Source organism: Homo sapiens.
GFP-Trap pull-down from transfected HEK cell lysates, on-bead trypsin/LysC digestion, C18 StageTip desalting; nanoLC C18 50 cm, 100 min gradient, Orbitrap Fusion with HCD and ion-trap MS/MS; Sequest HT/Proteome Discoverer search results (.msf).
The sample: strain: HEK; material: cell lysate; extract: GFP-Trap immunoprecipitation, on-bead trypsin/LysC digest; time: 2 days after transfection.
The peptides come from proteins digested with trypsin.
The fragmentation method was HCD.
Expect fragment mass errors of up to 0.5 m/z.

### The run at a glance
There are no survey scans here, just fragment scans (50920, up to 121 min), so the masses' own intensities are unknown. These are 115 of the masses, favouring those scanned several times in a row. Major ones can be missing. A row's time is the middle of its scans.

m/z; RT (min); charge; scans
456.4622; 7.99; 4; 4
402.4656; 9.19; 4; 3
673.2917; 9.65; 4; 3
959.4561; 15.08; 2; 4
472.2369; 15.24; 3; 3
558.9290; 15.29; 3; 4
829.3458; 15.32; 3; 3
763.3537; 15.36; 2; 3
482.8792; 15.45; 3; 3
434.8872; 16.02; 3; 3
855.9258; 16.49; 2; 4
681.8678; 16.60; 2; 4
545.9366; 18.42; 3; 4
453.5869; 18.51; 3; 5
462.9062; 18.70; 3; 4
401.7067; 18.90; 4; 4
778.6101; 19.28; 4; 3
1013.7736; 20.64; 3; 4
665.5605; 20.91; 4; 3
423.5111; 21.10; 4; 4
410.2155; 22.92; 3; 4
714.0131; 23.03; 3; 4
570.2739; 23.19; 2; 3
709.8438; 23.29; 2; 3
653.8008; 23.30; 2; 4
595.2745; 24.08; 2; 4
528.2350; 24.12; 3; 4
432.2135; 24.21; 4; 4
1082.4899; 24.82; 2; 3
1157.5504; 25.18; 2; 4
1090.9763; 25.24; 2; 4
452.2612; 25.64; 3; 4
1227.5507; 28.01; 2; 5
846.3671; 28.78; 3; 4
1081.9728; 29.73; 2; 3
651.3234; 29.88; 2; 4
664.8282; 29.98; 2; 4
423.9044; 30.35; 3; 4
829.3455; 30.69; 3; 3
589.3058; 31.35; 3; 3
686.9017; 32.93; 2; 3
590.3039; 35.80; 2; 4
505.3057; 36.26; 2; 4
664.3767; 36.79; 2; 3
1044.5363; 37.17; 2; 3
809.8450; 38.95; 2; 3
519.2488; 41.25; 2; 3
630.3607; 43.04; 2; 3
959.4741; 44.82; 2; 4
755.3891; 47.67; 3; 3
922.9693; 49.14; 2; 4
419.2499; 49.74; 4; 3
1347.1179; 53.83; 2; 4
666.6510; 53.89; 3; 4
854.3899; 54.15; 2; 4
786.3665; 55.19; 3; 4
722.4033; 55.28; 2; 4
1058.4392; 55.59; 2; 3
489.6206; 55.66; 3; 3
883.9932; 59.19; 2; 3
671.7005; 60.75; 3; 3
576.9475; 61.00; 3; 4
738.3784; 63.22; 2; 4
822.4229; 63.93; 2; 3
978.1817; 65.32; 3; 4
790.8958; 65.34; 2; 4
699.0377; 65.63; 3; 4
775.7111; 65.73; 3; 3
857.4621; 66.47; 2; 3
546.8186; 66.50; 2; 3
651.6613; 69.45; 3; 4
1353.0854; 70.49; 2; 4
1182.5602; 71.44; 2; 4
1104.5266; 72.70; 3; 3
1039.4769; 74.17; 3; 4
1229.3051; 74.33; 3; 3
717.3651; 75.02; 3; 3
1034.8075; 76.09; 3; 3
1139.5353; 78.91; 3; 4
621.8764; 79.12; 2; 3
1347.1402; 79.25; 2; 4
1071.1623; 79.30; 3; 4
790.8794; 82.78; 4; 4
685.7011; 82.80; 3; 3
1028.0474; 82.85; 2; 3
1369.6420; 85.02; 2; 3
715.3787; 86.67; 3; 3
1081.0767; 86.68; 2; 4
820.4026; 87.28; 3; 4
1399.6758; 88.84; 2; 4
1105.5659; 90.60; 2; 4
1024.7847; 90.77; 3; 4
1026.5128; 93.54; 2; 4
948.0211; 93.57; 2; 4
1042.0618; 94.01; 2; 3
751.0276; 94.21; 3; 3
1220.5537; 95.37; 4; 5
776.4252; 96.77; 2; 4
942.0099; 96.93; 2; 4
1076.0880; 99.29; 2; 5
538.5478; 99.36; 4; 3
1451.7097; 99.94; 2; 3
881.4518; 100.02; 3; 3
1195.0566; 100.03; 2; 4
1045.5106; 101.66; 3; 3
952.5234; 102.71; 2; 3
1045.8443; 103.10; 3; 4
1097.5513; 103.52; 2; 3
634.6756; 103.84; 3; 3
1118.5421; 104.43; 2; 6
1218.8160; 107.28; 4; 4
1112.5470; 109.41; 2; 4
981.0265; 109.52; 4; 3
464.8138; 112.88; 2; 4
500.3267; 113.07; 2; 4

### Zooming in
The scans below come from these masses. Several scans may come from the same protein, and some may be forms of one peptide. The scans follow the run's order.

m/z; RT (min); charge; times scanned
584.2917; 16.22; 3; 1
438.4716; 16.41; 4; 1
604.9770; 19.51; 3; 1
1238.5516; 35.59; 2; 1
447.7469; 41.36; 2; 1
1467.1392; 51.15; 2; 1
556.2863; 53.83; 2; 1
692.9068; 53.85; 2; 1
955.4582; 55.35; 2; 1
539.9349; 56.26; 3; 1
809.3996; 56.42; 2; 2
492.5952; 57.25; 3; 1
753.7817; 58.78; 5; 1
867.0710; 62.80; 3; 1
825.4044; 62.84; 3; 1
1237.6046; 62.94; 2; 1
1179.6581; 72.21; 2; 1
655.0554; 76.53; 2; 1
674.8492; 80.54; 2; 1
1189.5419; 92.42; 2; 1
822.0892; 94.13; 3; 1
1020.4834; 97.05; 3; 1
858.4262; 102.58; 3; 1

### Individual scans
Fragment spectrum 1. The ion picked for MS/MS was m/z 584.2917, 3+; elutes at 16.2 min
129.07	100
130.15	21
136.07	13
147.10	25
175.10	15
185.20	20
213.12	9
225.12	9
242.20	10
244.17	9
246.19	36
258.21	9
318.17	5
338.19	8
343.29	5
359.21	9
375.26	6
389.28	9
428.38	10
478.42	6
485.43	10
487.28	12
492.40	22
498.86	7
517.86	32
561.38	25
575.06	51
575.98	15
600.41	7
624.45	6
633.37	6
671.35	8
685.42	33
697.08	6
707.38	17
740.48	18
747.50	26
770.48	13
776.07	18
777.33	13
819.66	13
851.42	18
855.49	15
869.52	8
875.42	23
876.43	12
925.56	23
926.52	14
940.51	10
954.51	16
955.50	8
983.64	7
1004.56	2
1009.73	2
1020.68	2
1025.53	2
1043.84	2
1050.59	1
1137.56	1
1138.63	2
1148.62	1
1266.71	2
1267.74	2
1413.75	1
Marked peaks:
- 147.10: y1 +K
- 389.28: y3 +LE
- 633.37: y5 +ED
- 747.50: y6 +N
- 875.42: y7 +K
- 1137.56: y9 +YV
- 1266.71: y10 +E
- 1413.75: y11 +F
- 707.38: y11(2+)
- 776.07: y12(2+) +H
- 517.86: y12(3+)
- 819.66: y13(2+) +S
- 338.19: b3 +LSH
- 485.43: b4 +F
- 777.33: b6 +EY
- 1004.56: b8 +VK
- 624.45: b10(2+) +NE
- 129.07: y1-H2O
- 258.21: y2-H2O
- 136.07: immonium Y
Proposed sequence: LSHFEYVKNEDLEK
Estimated confidence: 99%
Protein: Activated CDC42 kinase 1 (TNK2, Q07912)

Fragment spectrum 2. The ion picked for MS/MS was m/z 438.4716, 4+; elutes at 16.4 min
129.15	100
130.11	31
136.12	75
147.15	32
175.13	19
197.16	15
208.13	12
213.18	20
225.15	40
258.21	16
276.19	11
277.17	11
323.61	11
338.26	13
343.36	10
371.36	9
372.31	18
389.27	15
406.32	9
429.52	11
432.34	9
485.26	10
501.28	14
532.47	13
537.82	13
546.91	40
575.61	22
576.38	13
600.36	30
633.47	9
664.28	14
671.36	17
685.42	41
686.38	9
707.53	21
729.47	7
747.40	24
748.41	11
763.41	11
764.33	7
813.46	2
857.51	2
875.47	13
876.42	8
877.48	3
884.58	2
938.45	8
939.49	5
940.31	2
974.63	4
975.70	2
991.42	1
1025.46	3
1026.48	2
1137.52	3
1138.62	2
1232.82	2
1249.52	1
Same neutral mass as scan 1, in a different charge state and at about the same time. Shared peaks include scan 1's b4, y1, y3, y5, y6, y7, y9 and y11(2+).
Marked peaks:
- 147.15: y1 +K
- 276.19: y2 +E
- 389.27: y3 +L
- 633.47: y5 +ED
- 747.40: y6 +N
- 875.47: y7 +K
- 974.63: y8 +V
- 1137.52: y9 +Y
- 707.53: y11(2+) +FE
- 546.91: y13(3+) +SH
- 338.26: b3 +LSH
- 485.26: b4 +F
- 129.15: y1-H2O
- 258.21: y2-H2O
- 371.36: y3-H2O
- 372.31: y3-NH3
- 857.51: y7-H2O
- 136.12: immonium Y
- 748.41: y6+i
- 975.70: y8+i
- 1138.62: y9+i
Proposed sequence: LSHFEYVKNEDLEK
Estimated confidence: 99%
Protein: Activated CDC42 kinase 1 (TNK2, Q07912)

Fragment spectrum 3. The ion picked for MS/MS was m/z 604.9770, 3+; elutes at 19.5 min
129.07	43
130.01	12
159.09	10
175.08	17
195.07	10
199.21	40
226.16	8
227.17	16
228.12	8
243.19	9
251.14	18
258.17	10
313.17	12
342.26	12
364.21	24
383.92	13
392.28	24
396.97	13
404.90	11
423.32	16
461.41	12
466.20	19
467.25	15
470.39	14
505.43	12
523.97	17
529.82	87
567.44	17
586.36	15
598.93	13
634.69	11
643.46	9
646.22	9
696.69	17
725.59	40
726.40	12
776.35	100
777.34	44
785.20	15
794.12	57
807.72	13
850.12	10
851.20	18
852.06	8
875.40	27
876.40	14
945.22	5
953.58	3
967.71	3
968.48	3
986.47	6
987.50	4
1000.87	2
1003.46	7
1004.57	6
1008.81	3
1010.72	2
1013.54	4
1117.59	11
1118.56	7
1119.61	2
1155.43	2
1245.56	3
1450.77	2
Marked peaks:
- 175.08: y1 +R
- 776.35: y6
- 875.40: y7 +V
- 1003.46: y8 +Q
- 1117.59: y9 +N
- 1245.56: y10 +K
- 696.69: y11(2+) +F
- 725.59: y12(2+) +G
- 794.12: y13(2+) +H
- 529.82: y13(3+)
- 567.44: y14(3+) +L
- 227.17: b2 +IL
- 364.21: b3 +H
- 586.36: y4-H2O
- 986.47: y8-NH3
- 396.97: b7-H2O(2+)
- 199.21: a2
- 598.93: prec-H2O(3+)
- 159.09: immonium W
- 777.34: y6+i
- 876.40: y7+i
- 987.50: y8-NH3+i
- 1118.56: y9+i
Proposed sequence: ILHGFKNQVGDENWR
Estimated confidence: 99%
Protein: Transportin-1 (TNPO1, Q92973)

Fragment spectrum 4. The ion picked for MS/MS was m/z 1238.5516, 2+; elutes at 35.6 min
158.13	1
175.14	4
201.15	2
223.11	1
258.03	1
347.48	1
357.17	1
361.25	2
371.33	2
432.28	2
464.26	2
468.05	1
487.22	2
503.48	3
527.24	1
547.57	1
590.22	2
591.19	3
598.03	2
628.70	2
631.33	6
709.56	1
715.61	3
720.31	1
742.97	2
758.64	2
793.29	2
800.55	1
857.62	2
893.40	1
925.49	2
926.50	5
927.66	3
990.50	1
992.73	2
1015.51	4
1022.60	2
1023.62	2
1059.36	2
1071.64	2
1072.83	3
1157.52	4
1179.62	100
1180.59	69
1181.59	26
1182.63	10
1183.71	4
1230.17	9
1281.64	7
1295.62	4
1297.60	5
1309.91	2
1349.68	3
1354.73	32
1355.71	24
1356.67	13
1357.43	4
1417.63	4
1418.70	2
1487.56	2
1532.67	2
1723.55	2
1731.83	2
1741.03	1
Marked peaks:
- 175.14: y1 +R
- 361.25: y2 +W
- 432.28: y3 +A
- 503.48: y4 +A
- 631.33: y5 +Q
- 1015.51: y9
- 1417.63: y14
- 1532.67: y15 +D
- 1731.83: y17 +AQ
- 1059.36: b11
- 527.24: b6-H2O
- 926.50: b10-H2O
- 927.66: b10-H2O+i
- 1418.70: y14+i
Proposed sequence: LGAESSAEAQDNGGSSGPTEQAAWR
Estimated confidence: 99%
Protein: Espin-like protein (ESPNL, Q6ZVH7)

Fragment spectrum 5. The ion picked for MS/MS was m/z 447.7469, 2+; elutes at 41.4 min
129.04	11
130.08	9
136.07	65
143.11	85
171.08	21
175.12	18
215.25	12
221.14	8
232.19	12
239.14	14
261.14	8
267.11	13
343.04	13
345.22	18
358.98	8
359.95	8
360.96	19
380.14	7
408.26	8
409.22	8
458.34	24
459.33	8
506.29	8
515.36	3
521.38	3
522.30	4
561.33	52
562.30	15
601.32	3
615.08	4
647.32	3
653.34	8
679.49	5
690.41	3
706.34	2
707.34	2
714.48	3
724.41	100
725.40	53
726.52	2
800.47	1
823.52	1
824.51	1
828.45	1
Marked peaks:
- 175.12: y1 +R
- 232.19: y2 +G
- 345.22: y3 +I
- 458.34: y4 +I
- 561.33: y5 +C
- 724.41: y6 +Y
- 171.08: b2 +AV
- 706.34: y6-H2O
- 707.34: y6-NH3
- 143.11: a2
- 409.22: a4
- 522.30: a5
- 136.07: immonium Y
- 459.33: y4+i
- 562.30: y5+i
- 725.40: y6+i
Proposed sequence: AVYCIIGR
Estimated confidence: 90%
Protein: Nuclear pore complex protein Nup93 (NUP93, Q8N1F7)

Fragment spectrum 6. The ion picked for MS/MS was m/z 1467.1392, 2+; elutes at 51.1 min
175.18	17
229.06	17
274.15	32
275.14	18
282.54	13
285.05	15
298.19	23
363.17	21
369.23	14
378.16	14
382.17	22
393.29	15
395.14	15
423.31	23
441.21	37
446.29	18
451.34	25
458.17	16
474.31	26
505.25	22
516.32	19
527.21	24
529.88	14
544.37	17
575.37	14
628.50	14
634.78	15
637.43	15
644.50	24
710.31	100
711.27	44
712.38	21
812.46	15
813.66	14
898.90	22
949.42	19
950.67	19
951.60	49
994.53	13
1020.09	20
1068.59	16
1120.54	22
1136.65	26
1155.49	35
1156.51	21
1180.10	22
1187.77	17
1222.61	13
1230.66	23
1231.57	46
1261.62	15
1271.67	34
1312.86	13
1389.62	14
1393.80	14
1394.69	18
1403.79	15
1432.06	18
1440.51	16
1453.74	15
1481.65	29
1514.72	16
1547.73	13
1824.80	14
Marked peaks:
- 175.18: y1 +R
- 363.17: y3 +TS
- 710.31: y6 +PYS
- 1230.66: y12
- 1393.80: y13 +Y
- 274.15: b3 +SAD
- 474.31: b5 +VT
- 575.37: b6 +T
- 1155.49: y11-H2O
- 644.50: b7-H2O
- 446.29: a5
- 711.27: y6+i
- 1156.51: y11-H2O+i
Proposed sequence: SADVTTSPYADTQNSYGCATSTPYSTSR with an M+2 precursor
Estimated confidence: 85%
Protein: Hamartin (TSC1, Q92574)

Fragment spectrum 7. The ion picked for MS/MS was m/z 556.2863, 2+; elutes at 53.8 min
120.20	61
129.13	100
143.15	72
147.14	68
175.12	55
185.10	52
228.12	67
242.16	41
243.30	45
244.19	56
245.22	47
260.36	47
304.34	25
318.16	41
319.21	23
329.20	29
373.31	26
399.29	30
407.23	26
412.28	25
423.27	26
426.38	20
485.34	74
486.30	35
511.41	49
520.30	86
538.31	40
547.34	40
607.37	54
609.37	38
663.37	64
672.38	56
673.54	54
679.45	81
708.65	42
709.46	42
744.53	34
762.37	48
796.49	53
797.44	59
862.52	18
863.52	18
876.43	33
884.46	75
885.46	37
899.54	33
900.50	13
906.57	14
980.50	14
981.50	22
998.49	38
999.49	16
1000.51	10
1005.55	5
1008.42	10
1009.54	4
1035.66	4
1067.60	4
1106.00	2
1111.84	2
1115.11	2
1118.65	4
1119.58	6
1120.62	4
Marked peaks:
- 147.14: y1 +K
- 260.36: y2 +I
- 538.31: y4 +FM
- 609.37: y5 +A
- 797.44: y7 +GM
- 399.29: y7(2+)
- 884.46: y8 +S
- 998.49: y9 +N
- 228.12: b2 +LN
- 129.13: y1-H2O
- 373.31: y3-H2O
- 520.30: y4-H2O
- 980.50: y9-H2O
- 981.50: y9-NH3
- 547.34: prec-H2O(2+)
- 120.20: immonium F
- 885.46: y8+i
- 999.49: y9+i
Proposed sequence: LNSGMAFMIK
Estimated confidence: 99%
Protein: Rho GTPase-activating protein 19 (ARHGAP19, Q14CB8)

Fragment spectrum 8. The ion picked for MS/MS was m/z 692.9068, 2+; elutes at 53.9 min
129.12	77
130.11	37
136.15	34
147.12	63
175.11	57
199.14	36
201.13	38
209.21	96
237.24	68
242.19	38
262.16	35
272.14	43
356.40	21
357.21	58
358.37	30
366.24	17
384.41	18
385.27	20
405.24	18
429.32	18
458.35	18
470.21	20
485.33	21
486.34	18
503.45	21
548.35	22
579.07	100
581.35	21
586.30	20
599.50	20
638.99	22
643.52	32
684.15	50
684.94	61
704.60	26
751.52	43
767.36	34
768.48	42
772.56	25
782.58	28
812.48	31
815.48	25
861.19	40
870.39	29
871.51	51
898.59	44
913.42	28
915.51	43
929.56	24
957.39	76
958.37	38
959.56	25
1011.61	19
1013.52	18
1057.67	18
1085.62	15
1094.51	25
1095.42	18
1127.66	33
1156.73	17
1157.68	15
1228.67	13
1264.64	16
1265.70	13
Marked peaks:
- 175.11: y1 +R
- 272.14: y2 +P
- 356.40: y6(2+)
- 768.48: y7 +G
- 915.51: y8 +F
- 458.35: y8(2+)
- 1156.73: y10 +QL
- 579.07: y10(2+)
- 643.52: y11(2+) +E
- 357.21: b3 +VEQ
- 470.21: b4 +L
- 957.39: b9
- 581.35: y5-NH3
- 1011.61: y9-NH3
- 201.13: a2
- 929.56: a9
- 1085.62: a10
- 684.15: prec-H2O(2+)
- 958.37: b9+i
- 1157.68: y10+i
Proposed sequence: VEQLFGLGLRPR
Estimated confidence: 99%
Protein: Activated CDC42 kinase 1 (TNK2, Q07912)

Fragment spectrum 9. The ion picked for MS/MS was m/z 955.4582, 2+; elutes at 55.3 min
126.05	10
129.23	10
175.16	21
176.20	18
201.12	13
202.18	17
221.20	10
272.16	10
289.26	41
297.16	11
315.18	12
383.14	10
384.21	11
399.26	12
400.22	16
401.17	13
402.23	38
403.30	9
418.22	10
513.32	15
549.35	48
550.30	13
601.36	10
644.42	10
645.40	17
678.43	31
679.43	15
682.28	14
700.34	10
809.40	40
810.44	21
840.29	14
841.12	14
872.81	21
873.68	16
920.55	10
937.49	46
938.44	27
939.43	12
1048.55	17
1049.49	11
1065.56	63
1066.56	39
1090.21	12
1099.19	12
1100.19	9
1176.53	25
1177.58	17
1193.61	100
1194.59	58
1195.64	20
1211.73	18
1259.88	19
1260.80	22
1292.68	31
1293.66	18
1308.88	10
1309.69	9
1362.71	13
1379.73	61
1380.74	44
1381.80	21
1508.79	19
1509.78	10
Marked peaks:
- 175.16: y1 +R
- 289.26: y2 +N
- 549.35: y4 +FL
- 678.43: y5 +E
- 809.40: y6 +M
- 937.49: y7 +Q
- 1065.56: y8 +Q
- 1193.61: y9 +Q
- 1292.68: y10 +V
- 1379.73: y11 +S
- 1508.79: y12 +E
- 201.12: b2 +LS
- 315.18: b3 +N
- 272.16: y2-NH3
- 920.55: y7-NH3
- 1048.55: y8-NH3
- 1362.71: y11-NH3
- 297.16: b3-H2O
- 384.21: b4-H2O
- 513.32: b5-H2O
- 601.36: b6-NH3
- 700.34: b7-NH3
- 402.23: b4 or y3
- 550.30: y4+i
- 679.43: y5+i
- 810.44: y6+i
- 938.44: y7+i
- 1049.49: y8-NH3+i
- 1066.56: y8+i
- 1194.59: y9+i
- 1293.66: y10+i
- 1380.74: y11+i
- 1509.78: y12+i
Proposed sequence: LSNSESVQQQMEFLNR
Estimated confidence: 99%
Protein: Hamartin (TSC1, Q92574)

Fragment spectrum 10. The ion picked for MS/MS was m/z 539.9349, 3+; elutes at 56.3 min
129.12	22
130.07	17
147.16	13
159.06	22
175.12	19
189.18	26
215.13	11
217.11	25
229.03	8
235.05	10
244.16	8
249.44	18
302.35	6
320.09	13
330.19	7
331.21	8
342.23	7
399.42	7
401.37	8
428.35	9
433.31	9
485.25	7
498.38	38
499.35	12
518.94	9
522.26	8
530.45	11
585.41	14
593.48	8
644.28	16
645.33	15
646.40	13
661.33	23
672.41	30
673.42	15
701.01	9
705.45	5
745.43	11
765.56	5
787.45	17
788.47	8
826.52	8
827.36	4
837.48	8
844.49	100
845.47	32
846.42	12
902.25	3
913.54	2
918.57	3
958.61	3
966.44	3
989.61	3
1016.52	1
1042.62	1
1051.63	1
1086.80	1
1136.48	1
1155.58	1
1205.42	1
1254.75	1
Marked peaks:
- 175.12: y1 +R
- 401.37: y3 +LI
- 498.38: y4 +P
- 585.41: y5 +S
- 672.41: y6 +S
- 787.45: y7 +D
- 844.49: y8 +G
- 593.48: y11(2+) +NNI
- 217.11: b2 +SE
- 320.09: b3 +C
- 433.31: b4 +L
- 661.33: b6 +NN
- 331.21: b6(2+)
- 644.28: b6-NH3
- 189.18: a2
- 499.35: y4+i
- 673.42: y6+i
- 788.47: y7+i
- 845.47: y8+i
Proposed sequence: SECLNNIGDSSPLIR
Estimated confidence: 90%
Protein: Transportin-1 (TNPO1, Q92973)

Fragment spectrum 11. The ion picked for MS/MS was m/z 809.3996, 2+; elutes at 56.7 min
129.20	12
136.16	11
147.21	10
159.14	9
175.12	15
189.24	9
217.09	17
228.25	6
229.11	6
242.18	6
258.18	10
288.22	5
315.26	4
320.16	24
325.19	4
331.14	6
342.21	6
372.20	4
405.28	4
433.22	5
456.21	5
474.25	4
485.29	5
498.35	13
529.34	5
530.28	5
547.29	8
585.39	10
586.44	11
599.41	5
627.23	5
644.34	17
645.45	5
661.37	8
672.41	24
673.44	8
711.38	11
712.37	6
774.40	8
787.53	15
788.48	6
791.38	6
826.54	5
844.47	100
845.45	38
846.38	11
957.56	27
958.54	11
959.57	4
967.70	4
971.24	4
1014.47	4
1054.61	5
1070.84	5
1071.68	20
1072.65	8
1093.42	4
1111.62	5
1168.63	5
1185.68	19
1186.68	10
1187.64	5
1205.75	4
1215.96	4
The same neutral mass as scan 10, in a different charge state and at about the same time. The peaks in common include that scan's b4, b6, y1, y4, y5, y6, y7 and y8.
Marked peaks:
- 175.12: y1 +R
- 288.22: y2 +I
- 498.35: y4 +PL
- 585.39: y5 +S
- 672.41: y6 +S
- 787.53: y7 +D
- 844.47: y8 +G
- 957.56: y9 +I
- 1071.68: y10 +N
- 1185.68: y11 +N
- 217.09: b2 +SE
- 320.16: b3 +C
- 433.22: b4 +L
- 547.29: b5 +N
- 661.37: b6 +N
- 774.40: b7 +I
- 826.54: y8-H2O
- 1054.61: y10-NH3
- 1168.63: y11-NH3
- 529.34: b5-H2O
- 530.28: b5-NH3
- 644.34: b6-NH3
- 189.24: a2
- 405.28: a4
- 645.45: b6-NH3+i
- 673.44: y6+i
- 788.48: y7+i
- 845.45: y8+i
- 958.54: y9+i
- 1072.65: y10+i
- 1186.68: y11+i
Proposed sequence: SECLNNIGDSSPLIR
Estimated confidence: 90%
Protein: Transportin-1 (TNPO1, Q92973)

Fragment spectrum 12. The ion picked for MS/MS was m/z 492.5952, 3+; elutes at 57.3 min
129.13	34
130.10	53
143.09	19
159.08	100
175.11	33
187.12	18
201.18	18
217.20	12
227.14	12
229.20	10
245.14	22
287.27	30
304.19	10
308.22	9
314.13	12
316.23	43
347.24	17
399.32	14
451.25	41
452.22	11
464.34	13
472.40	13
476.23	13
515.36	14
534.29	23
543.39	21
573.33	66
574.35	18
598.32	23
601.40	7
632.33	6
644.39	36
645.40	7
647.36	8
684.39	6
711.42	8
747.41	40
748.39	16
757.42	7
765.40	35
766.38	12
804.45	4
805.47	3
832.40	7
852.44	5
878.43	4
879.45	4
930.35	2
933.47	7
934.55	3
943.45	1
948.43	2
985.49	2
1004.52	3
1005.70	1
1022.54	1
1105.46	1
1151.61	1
Marked peaks:
- 347.24: y3 +SLK
- 476.23: y4 +E
- 573.33: y5 +P
- 287.27: y5(2+)
- 644.39: y6 +A
- 747.41: y7 +C
- 933.47: y8 +W
- 1004.52: y9 +A
- 1151.61: y10 +F
- 472.40: b4
- 543.39: b5 +A
- 832.40: b7 +WC
- 129.13: y1-H2O
- 130.10: y1-NH3
- 308.22: b3-NH3
- 711.42: b6-H2O
- 515.36: a5
- 804.45: a7
- 159.08: immonium W
- 574.35: y5+i
- 645.40: y6+i
- 748.39: y7+i
- 934.55: y8+i
- 1005.70: y9+i
Proposed sequence: KVPFAWCAPESLK
Estimated confidence: 90%
Protein: Activated CDC42 kinase 1 (TNK2, Q07912)

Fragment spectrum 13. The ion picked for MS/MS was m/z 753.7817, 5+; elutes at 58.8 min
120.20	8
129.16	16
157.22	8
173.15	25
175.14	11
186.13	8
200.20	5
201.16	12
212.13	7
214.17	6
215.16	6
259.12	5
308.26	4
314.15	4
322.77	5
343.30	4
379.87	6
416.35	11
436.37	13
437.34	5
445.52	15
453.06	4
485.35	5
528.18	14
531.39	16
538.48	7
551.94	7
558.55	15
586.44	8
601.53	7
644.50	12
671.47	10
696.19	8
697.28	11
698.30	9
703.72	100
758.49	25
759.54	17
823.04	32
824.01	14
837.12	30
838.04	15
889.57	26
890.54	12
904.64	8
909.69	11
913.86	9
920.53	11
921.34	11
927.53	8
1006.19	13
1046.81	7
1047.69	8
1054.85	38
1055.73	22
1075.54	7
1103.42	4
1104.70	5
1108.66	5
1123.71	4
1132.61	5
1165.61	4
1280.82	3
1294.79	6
Marked peaks: no assignments
Proposed sequence: unknown

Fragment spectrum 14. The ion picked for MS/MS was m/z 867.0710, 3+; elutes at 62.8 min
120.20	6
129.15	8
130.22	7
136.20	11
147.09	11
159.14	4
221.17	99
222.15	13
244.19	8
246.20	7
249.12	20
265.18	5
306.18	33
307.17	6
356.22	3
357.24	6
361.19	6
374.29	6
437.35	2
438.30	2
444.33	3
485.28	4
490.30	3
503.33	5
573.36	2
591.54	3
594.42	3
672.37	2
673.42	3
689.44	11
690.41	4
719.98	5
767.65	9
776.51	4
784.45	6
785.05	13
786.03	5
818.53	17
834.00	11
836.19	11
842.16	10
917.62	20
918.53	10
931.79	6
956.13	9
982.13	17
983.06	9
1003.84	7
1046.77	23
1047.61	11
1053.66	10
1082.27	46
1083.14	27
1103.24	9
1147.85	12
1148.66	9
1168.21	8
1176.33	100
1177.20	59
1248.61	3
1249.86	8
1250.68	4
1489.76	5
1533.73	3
Marked peaks:
- 147.09: y1 +K
- 246.20: y2 +V
- 374.29: y3 +Q
- 503.33: y4 +E
- 689.44: y5 +W
- 818.53: y6 +E
- 1248.61: y10
- 1533.73: y12 +RE
- 767.65: y12(2+)
- 836.19: y13(2+) +H
- 982.13: y15(2+) +EY
- 1046.77: y16(2+) +E
- 1082.27: y17(2+) +A
- 1147.85: y18(2+) +M
- 1176.33: y19(2+) +G
- 1249.86: y20(2+) +F
- 249.12: b2 +TF
- 306.18: b3 +G
- 437.35: b4 +M
- 719.98: b12(2+)
- 842.16: b14(2+) +ML
- 956.13: b16(2+) +VE
- 129.15: y1-H2O
- 356.22: y3-H2O
- 357.24: y3-NH3
- 485.28: y4-H2O
- 672.37: y5-NH3
- 490.30: b5-H2O
- 776.51: b13-H2O(2+)
- 221.17: a2
- 917.62: y7 or y14(2+)
- 120.20: immonium F
- 136.20: immonium Y
- 159.14: immonium W
- 690.41: y5+i
Proposed sequence: TFGMAEEYHRESMLVEWEQVK
Estimated confidence: 99%
Protein: Nuclear pore complex protein Nup93 (NUP93, Q8N1F7)

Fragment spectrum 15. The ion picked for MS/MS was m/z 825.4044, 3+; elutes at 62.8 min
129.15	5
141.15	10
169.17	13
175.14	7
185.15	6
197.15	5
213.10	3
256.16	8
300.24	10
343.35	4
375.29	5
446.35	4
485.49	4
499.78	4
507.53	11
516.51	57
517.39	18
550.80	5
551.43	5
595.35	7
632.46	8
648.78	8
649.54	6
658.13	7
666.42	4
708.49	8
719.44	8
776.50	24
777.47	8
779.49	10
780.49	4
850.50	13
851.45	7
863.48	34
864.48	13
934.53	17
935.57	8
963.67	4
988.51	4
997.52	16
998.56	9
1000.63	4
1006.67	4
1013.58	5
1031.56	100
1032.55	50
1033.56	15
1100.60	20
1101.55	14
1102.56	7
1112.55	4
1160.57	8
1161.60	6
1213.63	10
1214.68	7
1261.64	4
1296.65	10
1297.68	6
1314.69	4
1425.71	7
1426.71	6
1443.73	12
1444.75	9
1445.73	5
Marked peaks:
- 175.14: y1 +R
- 375.29: y3 +SI
- 446.35: y4 +A
- 517.39: y5 +A
- 632.46: y6 +D
- 719.44: y7 +S
- 776.50: y8 +G
- 863.48: y9 +S
- 934.53: y10 +A
- 1031.56: y11 +P
- 516.51: y11(2+)
- 1160.57: y12 +E
- 1261.64: y13 +T
- 185.15: b2 +LA
- 595.35: b6
- 708.49: b7 +I
- 779.49: b8 +A
- 850.50: b9 +A
- 997.52: b10 +F
- 1100.60: b11 +C
- 550.80: b11(2+)
- 1213.63: b12 +L
- 1314.69: b13 +T
- 658.13: b13(2+)
- 1443.73: b14 +E
- 1013.58: y11-H2O
- 1296.65: b13-H2O
- 1425.71: b14-H2O
- 777.47: y8+i
- 780.49: b8+i
- 851.45: b9+i
- 864.48: y9+i
- 935.57: y10+i
- 998.56: b10+i
- 1032.55: y11+i
- 1101.55: b11+i
- 1161.60: y12+i
- 1214.68: b12+i
- 1297.68: b13-H2O+i
- 1426.71: b14-H2O+i
- 1444.75: b14+i
Proposed sequence: LASGEHIAAFCLTEPASGSDAASIR
Estimated confidence: 90%
Protein: Complex I assembly factor ACAD9, mitochondrial (ACAD9, Q9H845)

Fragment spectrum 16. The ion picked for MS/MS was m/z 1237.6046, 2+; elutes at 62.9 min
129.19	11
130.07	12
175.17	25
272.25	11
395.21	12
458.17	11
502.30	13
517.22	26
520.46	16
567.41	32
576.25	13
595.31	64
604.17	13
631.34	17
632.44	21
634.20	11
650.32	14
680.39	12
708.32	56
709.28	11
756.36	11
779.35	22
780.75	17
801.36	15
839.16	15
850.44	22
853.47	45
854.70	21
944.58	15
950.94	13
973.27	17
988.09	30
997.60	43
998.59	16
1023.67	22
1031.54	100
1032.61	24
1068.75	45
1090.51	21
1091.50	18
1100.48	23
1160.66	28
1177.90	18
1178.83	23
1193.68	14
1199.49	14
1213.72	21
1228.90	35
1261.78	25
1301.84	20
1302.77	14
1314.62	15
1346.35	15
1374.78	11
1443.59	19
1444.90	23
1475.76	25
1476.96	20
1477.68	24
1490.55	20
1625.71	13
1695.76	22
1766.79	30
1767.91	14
The same neutral mass as scan 15, in a different charge state and at about the same time. Shared peaks include that scan's b12, b13, b14, y1, y5, y6, y11 and y12.
Marked peaks:
- 175.17: y1 +R
- 517.22: y5
- 632.44: y6 +D
- 1031.54: y11
- 1160.66: y12 +E
- 631.34: y13(2+) +T
- 1374.78: y14 +L
- 1477.68: y15 +C
- 1695.76: y17 +AF
- 1766.79: y18 +A
- 272.25: b3 +LAS
- 458.17: b5 +GE
- 595.31: b6 +H
- 708.32: b7 +I
- 779.35: b8 +A
- 850.44: b9 +A
- 997.60: b10 +F
- 1100.48: b11 +C
- 1213.72: b12 +L
- 1314.62: b13 +T
- 1443.59: b14 +E
- 680.39: a7
- 1228.90: prec-H2O(2+)
- 709.28: b7+i
- 998.59: b10+i
- 1032.61: y11+i
- 1767.91: y18+i
Proposed sequence: LASGEHIAAFCLTEPASGSDAASIR
Estimated confidence: 90%
Protein: Complex I assembly factor ACAD9, mitochondrial (ACAD9, Q9H845)

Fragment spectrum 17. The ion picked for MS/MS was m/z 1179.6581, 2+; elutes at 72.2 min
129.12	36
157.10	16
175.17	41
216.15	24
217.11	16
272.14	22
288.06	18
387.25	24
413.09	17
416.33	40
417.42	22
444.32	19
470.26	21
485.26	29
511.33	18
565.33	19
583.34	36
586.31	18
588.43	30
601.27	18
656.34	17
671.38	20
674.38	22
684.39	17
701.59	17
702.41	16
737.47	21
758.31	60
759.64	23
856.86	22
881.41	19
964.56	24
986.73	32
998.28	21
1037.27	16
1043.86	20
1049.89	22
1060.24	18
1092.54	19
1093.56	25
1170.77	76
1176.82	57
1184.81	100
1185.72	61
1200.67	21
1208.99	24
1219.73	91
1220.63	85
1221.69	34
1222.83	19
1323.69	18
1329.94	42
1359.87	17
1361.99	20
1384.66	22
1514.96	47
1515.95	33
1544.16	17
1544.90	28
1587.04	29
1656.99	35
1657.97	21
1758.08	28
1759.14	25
Marked peaks:
- 175.17: y1 +R
- 416.33: y3 +KI
- 588.43: y5 +GD
- 701.59: y6 +I
- 1200.67: y11
- 1329.94: y12 +E
- 1514.96: y14 +GK
- 1656.99: y16 +AA
- 1758.08: y17 +T
- 986.73: y19(2+) +TL
- 217.11: b2 +SE
- 387.25: b4 +VA
- 702.41: b7 +TLT
- 1657.97: b17
- 157.10: y1-H2O
- 470.26: b5-H2O
- 583.34: b6-H2O
- 684.39: b7-H2O
- 674.38: a7
- 601.27: b6 or y11(2+)
- 758.31: y14(2+) or y7
- 1170.77: prec-H2O(2+)
- 1515.95: y14+i
- 1759.14: y17+i
Proposed sequence: SEVATLTAAGKEVMLVGIGDKIR
Estimated confidence: 99%
Protein: ATP synthase F(1) complex subunit gamma, mitochondrial (ATP5F1C, P36542)

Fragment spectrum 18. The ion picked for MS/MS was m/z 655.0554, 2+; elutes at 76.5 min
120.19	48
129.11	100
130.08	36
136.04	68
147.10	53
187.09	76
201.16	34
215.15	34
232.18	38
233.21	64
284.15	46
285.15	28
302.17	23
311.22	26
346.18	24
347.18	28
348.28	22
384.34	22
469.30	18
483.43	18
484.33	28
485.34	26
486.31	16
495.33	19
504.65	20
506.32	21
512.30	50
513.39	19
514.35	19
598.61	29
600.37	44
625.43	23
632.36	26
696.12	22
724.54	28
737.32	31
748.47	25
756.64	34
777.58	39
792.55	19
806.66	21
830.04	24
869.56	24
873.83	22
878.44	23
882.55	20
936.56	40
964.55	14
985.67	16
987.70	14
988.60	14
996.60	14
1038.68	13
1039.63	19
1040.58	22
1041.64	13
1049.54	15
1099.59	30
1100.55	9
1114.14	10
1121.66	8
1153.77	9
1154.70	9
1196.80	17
Marked peaks: no assignments
Proposed sequence: not identified

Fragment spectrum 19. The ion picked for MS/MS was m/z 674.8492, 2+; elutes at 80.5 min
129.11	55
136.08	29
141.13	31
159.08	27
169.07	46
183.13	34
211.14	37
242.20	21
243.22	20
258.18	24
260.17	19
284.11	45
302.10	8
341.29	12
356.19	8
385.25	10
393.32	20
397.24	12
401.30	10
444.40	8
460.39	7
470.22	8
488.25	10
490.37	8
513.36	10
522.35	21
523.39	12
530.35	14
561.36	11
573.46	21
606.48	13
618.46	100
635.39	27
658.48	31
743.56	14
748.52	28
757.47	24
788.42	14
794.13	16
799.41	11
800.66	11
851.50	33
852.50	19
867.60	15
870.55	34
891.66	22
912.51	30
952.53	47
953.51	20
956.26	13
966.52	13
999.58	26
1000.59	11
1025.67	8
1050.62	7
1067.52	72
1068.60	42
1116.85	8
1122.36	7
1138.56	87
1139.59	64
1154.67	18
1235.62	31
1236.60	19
Marked peaks:
- 393.32: y3 +FAR
- 522.35: y4 +E
- 635.39: y5 +L
- 748.52: y6 +L
- 851.50: y7 +C
- 952.53: y8 +T
- 1067.52: y9 +D
- 1138.56: y10 +A
- 1235.62: y11 +P
- 618.46: y11(2+)
- 211.14: b2 +LP
- 397.24: b4 +AD
- 1050.62: y9-NH3
- 183.13: a2
- 470.22: a5
- 852.50: y7+i
- 953.51: y8+i
- 1068.60: y9+i
- 1139.59: y10+i
- 1236.60: y11+i
Proposed sequence: LPADTCLLEFAR
Estimated confidence: 90%
Protein: Lysophosphatidylcholine acyltransferase 1 (LPCAT1, Q8NF37)

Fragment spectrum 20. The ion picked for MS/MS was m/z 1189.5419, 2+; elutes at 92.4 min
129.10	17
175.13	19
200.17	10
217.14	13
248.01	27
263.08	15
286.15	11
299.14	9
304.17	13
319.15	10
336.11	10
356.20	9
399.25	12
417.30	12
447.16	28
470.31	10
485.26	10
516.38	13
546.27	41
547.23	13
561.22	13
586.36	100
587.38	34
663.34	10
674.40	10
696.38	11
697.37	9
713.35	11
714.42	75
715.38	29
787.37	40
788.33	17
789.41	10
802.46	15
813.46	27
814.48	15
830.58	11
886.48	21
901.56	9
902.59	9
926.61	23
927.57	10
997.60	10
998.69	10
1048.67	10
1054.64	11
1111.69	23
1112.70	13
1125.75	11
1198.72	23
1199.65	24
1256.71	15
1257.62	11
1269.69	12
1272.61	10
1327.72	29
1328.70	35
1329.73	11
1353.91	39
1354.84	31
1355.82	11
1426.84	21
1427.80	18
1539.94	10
Marked peaks:
- 516.38: y5
- 663.34: y6 +F
- 217.14: b2 +LC
- 304.17: b3 +S
- 417.30: b4 +L
- 129.10: y1-H2O
- 286.15: b3-H2O
- 399.25: b4-H2O
- 714.42: b7-H2O
- 715.38: b7-H2O+i
Proposed sequence: LCSLLDSEDYNTCEGAFGALQK with an M+1 precursor
Estimated confidence: 90%
Protein: Transportin-1 (TNPO1, Q92973)

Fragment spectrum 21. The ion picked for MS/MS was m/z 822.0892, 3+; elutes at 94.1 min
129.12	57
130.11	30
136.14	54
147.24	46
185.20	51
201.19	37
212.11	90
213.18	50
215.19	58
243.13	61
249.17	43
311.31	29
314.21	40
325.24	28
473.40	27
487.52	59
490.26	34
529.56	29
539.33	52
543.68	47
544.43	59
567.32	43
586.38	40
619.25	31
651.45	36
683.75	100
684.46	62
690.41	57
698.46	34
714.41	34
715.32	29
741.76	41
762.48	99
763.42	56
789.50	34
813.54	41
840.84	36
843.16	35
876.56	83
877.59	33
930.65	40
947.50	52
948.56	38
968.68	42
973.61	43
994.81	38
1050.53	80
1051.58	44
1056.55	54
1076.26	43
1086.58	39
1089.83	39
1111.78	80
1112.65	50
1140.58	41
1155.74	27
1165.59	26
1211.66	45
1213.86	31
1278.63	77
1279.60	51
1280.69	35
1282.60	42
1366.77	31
Marked peaks:
- 147.24: y1 +K
- 490.26: y4 +LDD
- 619.25: y5 +E
- 690.41: y6 +A
- 789.50: y7 +V
- 876.56: y8 +S
- 947.50: y9 +A
- 1050.53: y10 +C
- 1278.63: y12 +DL
- 762.48: b7
- 973.61: b9 +PN
- 487.52: b9(2+)
- 1086.58: b10 +L
- 129.12: y1-H2O
- 473.40: y4-NH3
- 185.20: a2
- 763.42: b7+i
- 877.59: y8+i
- 948.56: y9+i
- 1051.58: y10+i
- 1279.60: y12+i
Proposed sequence: IVNGHLQPNLVDLCASVAELDDK with an M+1 precursor
Estimated confidence: 85%
Protein: Nuclear pore complex protein Nup93 (NUP93, Q8N1F7)

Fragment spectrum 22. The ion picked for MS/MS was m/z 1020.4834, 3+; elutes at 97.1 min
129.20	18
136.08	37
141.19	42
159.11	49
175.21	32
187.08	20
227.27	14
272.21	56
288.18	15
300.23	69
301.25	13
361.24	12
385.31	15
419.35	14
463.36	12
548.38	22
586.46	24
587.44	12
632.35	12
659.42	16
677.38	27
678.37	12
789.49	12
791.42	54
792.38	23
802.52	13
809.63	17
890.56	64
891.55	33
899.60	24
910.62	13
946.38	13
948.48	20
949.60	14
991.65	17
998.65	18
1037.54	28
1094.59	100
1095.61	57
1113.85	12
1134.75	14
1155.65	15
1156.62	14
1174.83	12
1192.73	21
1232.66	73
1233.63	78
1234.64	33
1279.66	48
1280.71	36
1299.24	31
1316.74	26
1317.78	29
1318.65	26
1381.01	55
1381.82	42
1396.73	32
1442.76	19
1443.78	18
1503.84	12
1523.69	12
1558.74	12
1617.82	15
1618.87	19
Marked peaks:
- 175.21: y1 +R
- 288.18: y2 +I
- 419.35: y3 +M
- 548.38: y4 +E
- 791.42: y6 +NE
- 890.56: y7 +V
- 1037.54: y8 +F
- 1094.59: y9 +G
- 1279.66: y11 +GQ
- 1442.76: y12 +Y
- 1134.75: y19(2+)
- 1299.24: y22(2+) +TLD
- 1381.01: y23(2+) +Y
- 300.23: b2 +LW
- 463.36: b3 +Y
- 948.48: b7
- 1316.74: b11
- 1617.82: b13 +WD
- 809.63: b13(2+)
- 910.62: b15-H2O(2+)
- 272.21: a2
- 659.42: b5-H2O or y5-H2O
- 677.38: y5 or b5
- 136.08: immonium Y
- 159.11: immonium W
- 891.55: y7+i
- 949.60: b7+i
- 1095.61: y9+i
- 1280.71: y11+i
- 1443.78: y12+i
- 1618.87: b13+i
Proposed sequence: LWYTLDRAPEAWDYGQGFVNEEMIR
Estimated confidence: 99%
Protein: NADH-cytochrome b5 reductase 3 (CYB5R3, P00387)

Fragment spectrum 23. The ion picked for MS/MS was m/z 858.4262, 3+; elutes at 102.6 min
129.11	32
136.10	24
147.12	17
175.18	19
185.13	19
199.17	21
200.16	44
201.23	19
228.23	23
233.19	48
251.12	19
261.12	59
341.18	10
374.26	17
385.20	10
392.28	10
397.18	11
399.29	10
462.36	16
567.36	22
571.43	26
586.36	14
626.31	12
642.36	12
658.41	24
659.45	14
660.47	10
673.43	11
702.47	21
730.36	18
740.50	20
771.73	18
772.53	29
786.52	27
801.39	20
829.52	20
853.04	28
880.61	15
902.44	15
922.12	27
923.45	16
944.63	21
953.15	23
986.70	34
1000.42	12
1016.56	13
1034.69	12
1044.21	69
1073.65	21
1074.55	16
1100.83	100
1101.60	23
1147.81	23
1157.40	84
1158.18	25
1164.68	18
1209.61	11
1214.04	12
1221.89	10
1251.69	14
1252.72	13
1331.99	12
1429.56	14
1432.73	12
Marked peaks:
- 175.18: y1 +R
- 385.20: y3 +LP
- 571.43: y4 +W
- 658.41: y5 +S
- 786.52: y6 +Q
- 923.45: y7 +H
- 462.36: y7(2+)
- 922.12: y15(2+)
- 986.70: y16(2+) +E
- 1044.21: y17(2+) +D
- 1100.83: y18(2+) +I
- 1157.40: y19(2+) +I
- 1214.04: y20(2+) +L
- 261.12: b2 +FL
- 374.26: b3 +I
- 1073.65: b9
- 1432.73: b12 +MID
- 233.19: a2
- 1074.55: b9+i
Proposed sequence: FLIIDEADRMIDSMHQSWLPR
Estimated confidence: 99%
Protein: ATP-dependent RNA helicase DDX51 (DDX51, Q8N8A6)

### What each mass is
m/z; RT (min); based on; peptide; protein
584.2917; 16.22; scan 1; LSHFEYVKNEDLEK; TNK2
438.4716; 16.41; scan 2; LSHFEYVKNEDLEK; TNK2
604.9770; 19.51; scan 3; ILHGFKNQVGDENWR; TNPO1
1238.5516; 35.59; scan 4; LGAESSAEAQDNGGSSGPTEQAAWR; ESPNL
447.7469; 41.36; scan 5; AVYCIIGR; NUP93
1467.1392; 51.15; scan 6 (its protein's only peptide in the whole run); SADVTTSPYADTQNSYGCATSTPYSTSR with an M+2 precursor; TSC1 (rests on one peptide)
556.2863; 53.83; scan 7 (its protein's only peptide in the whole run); LNSGMAFMIK; ARHGAP19 (rests on one peptide)
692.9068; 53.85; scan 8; VEQLFGLGLRPR; TNK2
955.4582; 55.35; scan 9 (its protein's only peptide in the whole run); LSNSESVQQQMEFLNR; TSC1 (rests on one peptide)
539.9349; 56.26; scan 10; SECLNNIGDSSPLIR; TNPO1
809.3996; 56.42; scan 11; SECLNNIGDSSPLIR; TNPO1
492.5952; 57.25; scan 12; KVPFAWCAPESLK; TNK2
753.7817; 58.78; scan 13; unknown; -
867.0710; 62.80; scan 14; TFGMAEEYHRESMLVEWEQVK; NUP93
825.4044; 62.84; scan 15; LASGEHIAAFCLTEPASGSDAASIR; ACAD9
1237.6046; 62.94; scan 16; LASGEHIAAFCLTEPASGSDAASIR; ACAD9
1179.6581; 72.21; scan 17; SEVATLTAAGKEVMLVGIGDKIR; ATP5F1C
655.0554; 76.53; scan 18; unknown; -
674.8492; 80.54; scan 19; LPADTCLLEFAR; LPCAT1
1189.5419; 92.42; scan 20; LCSLLDSEDYNTCEGAFGALQK with an M+1 precursor; TNPO1
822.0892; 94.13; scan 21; IVNGHLQPNLVDLCASVAELDDK with an M+1 precursor; NUP93
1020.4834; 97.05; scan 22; LWYTLDRAPEAWDYGQGFVNEEMIR; CYB5R3
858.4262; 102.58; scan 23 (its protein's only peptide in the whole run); FLIIDEADRMIDSMHQSWLPR; DDX51 (rests on one peptide)

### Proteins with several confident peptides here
- Scans 1, 2, 8 and 12: 3 peptides of Activated CDC42 kinase 1 (TNK2, Q07912). These scans cover residues 35-48, 291-303 and 995-1006 of its 1038 residues.
- Scans 3, 10, 11 and 20: 3 peptides of Transportin-1 (TNPO1, Q92973). These scans cover residues 101-115, 141-162 and 864-878 of its 898 residues.
- Scans 5, 14 and 21: 3 peptides of Nuclear pore complex protein Nup93 (NUP93, Q8N1F7). These scans cover residues 121-141, 196-218 and 389-396 of its 819 residues.
- Scans 6 and 9: 2 peptides of Hamartin (TSC1, Q92574). These scans cover residues 289-316 and 835-850 of its 1164 residues.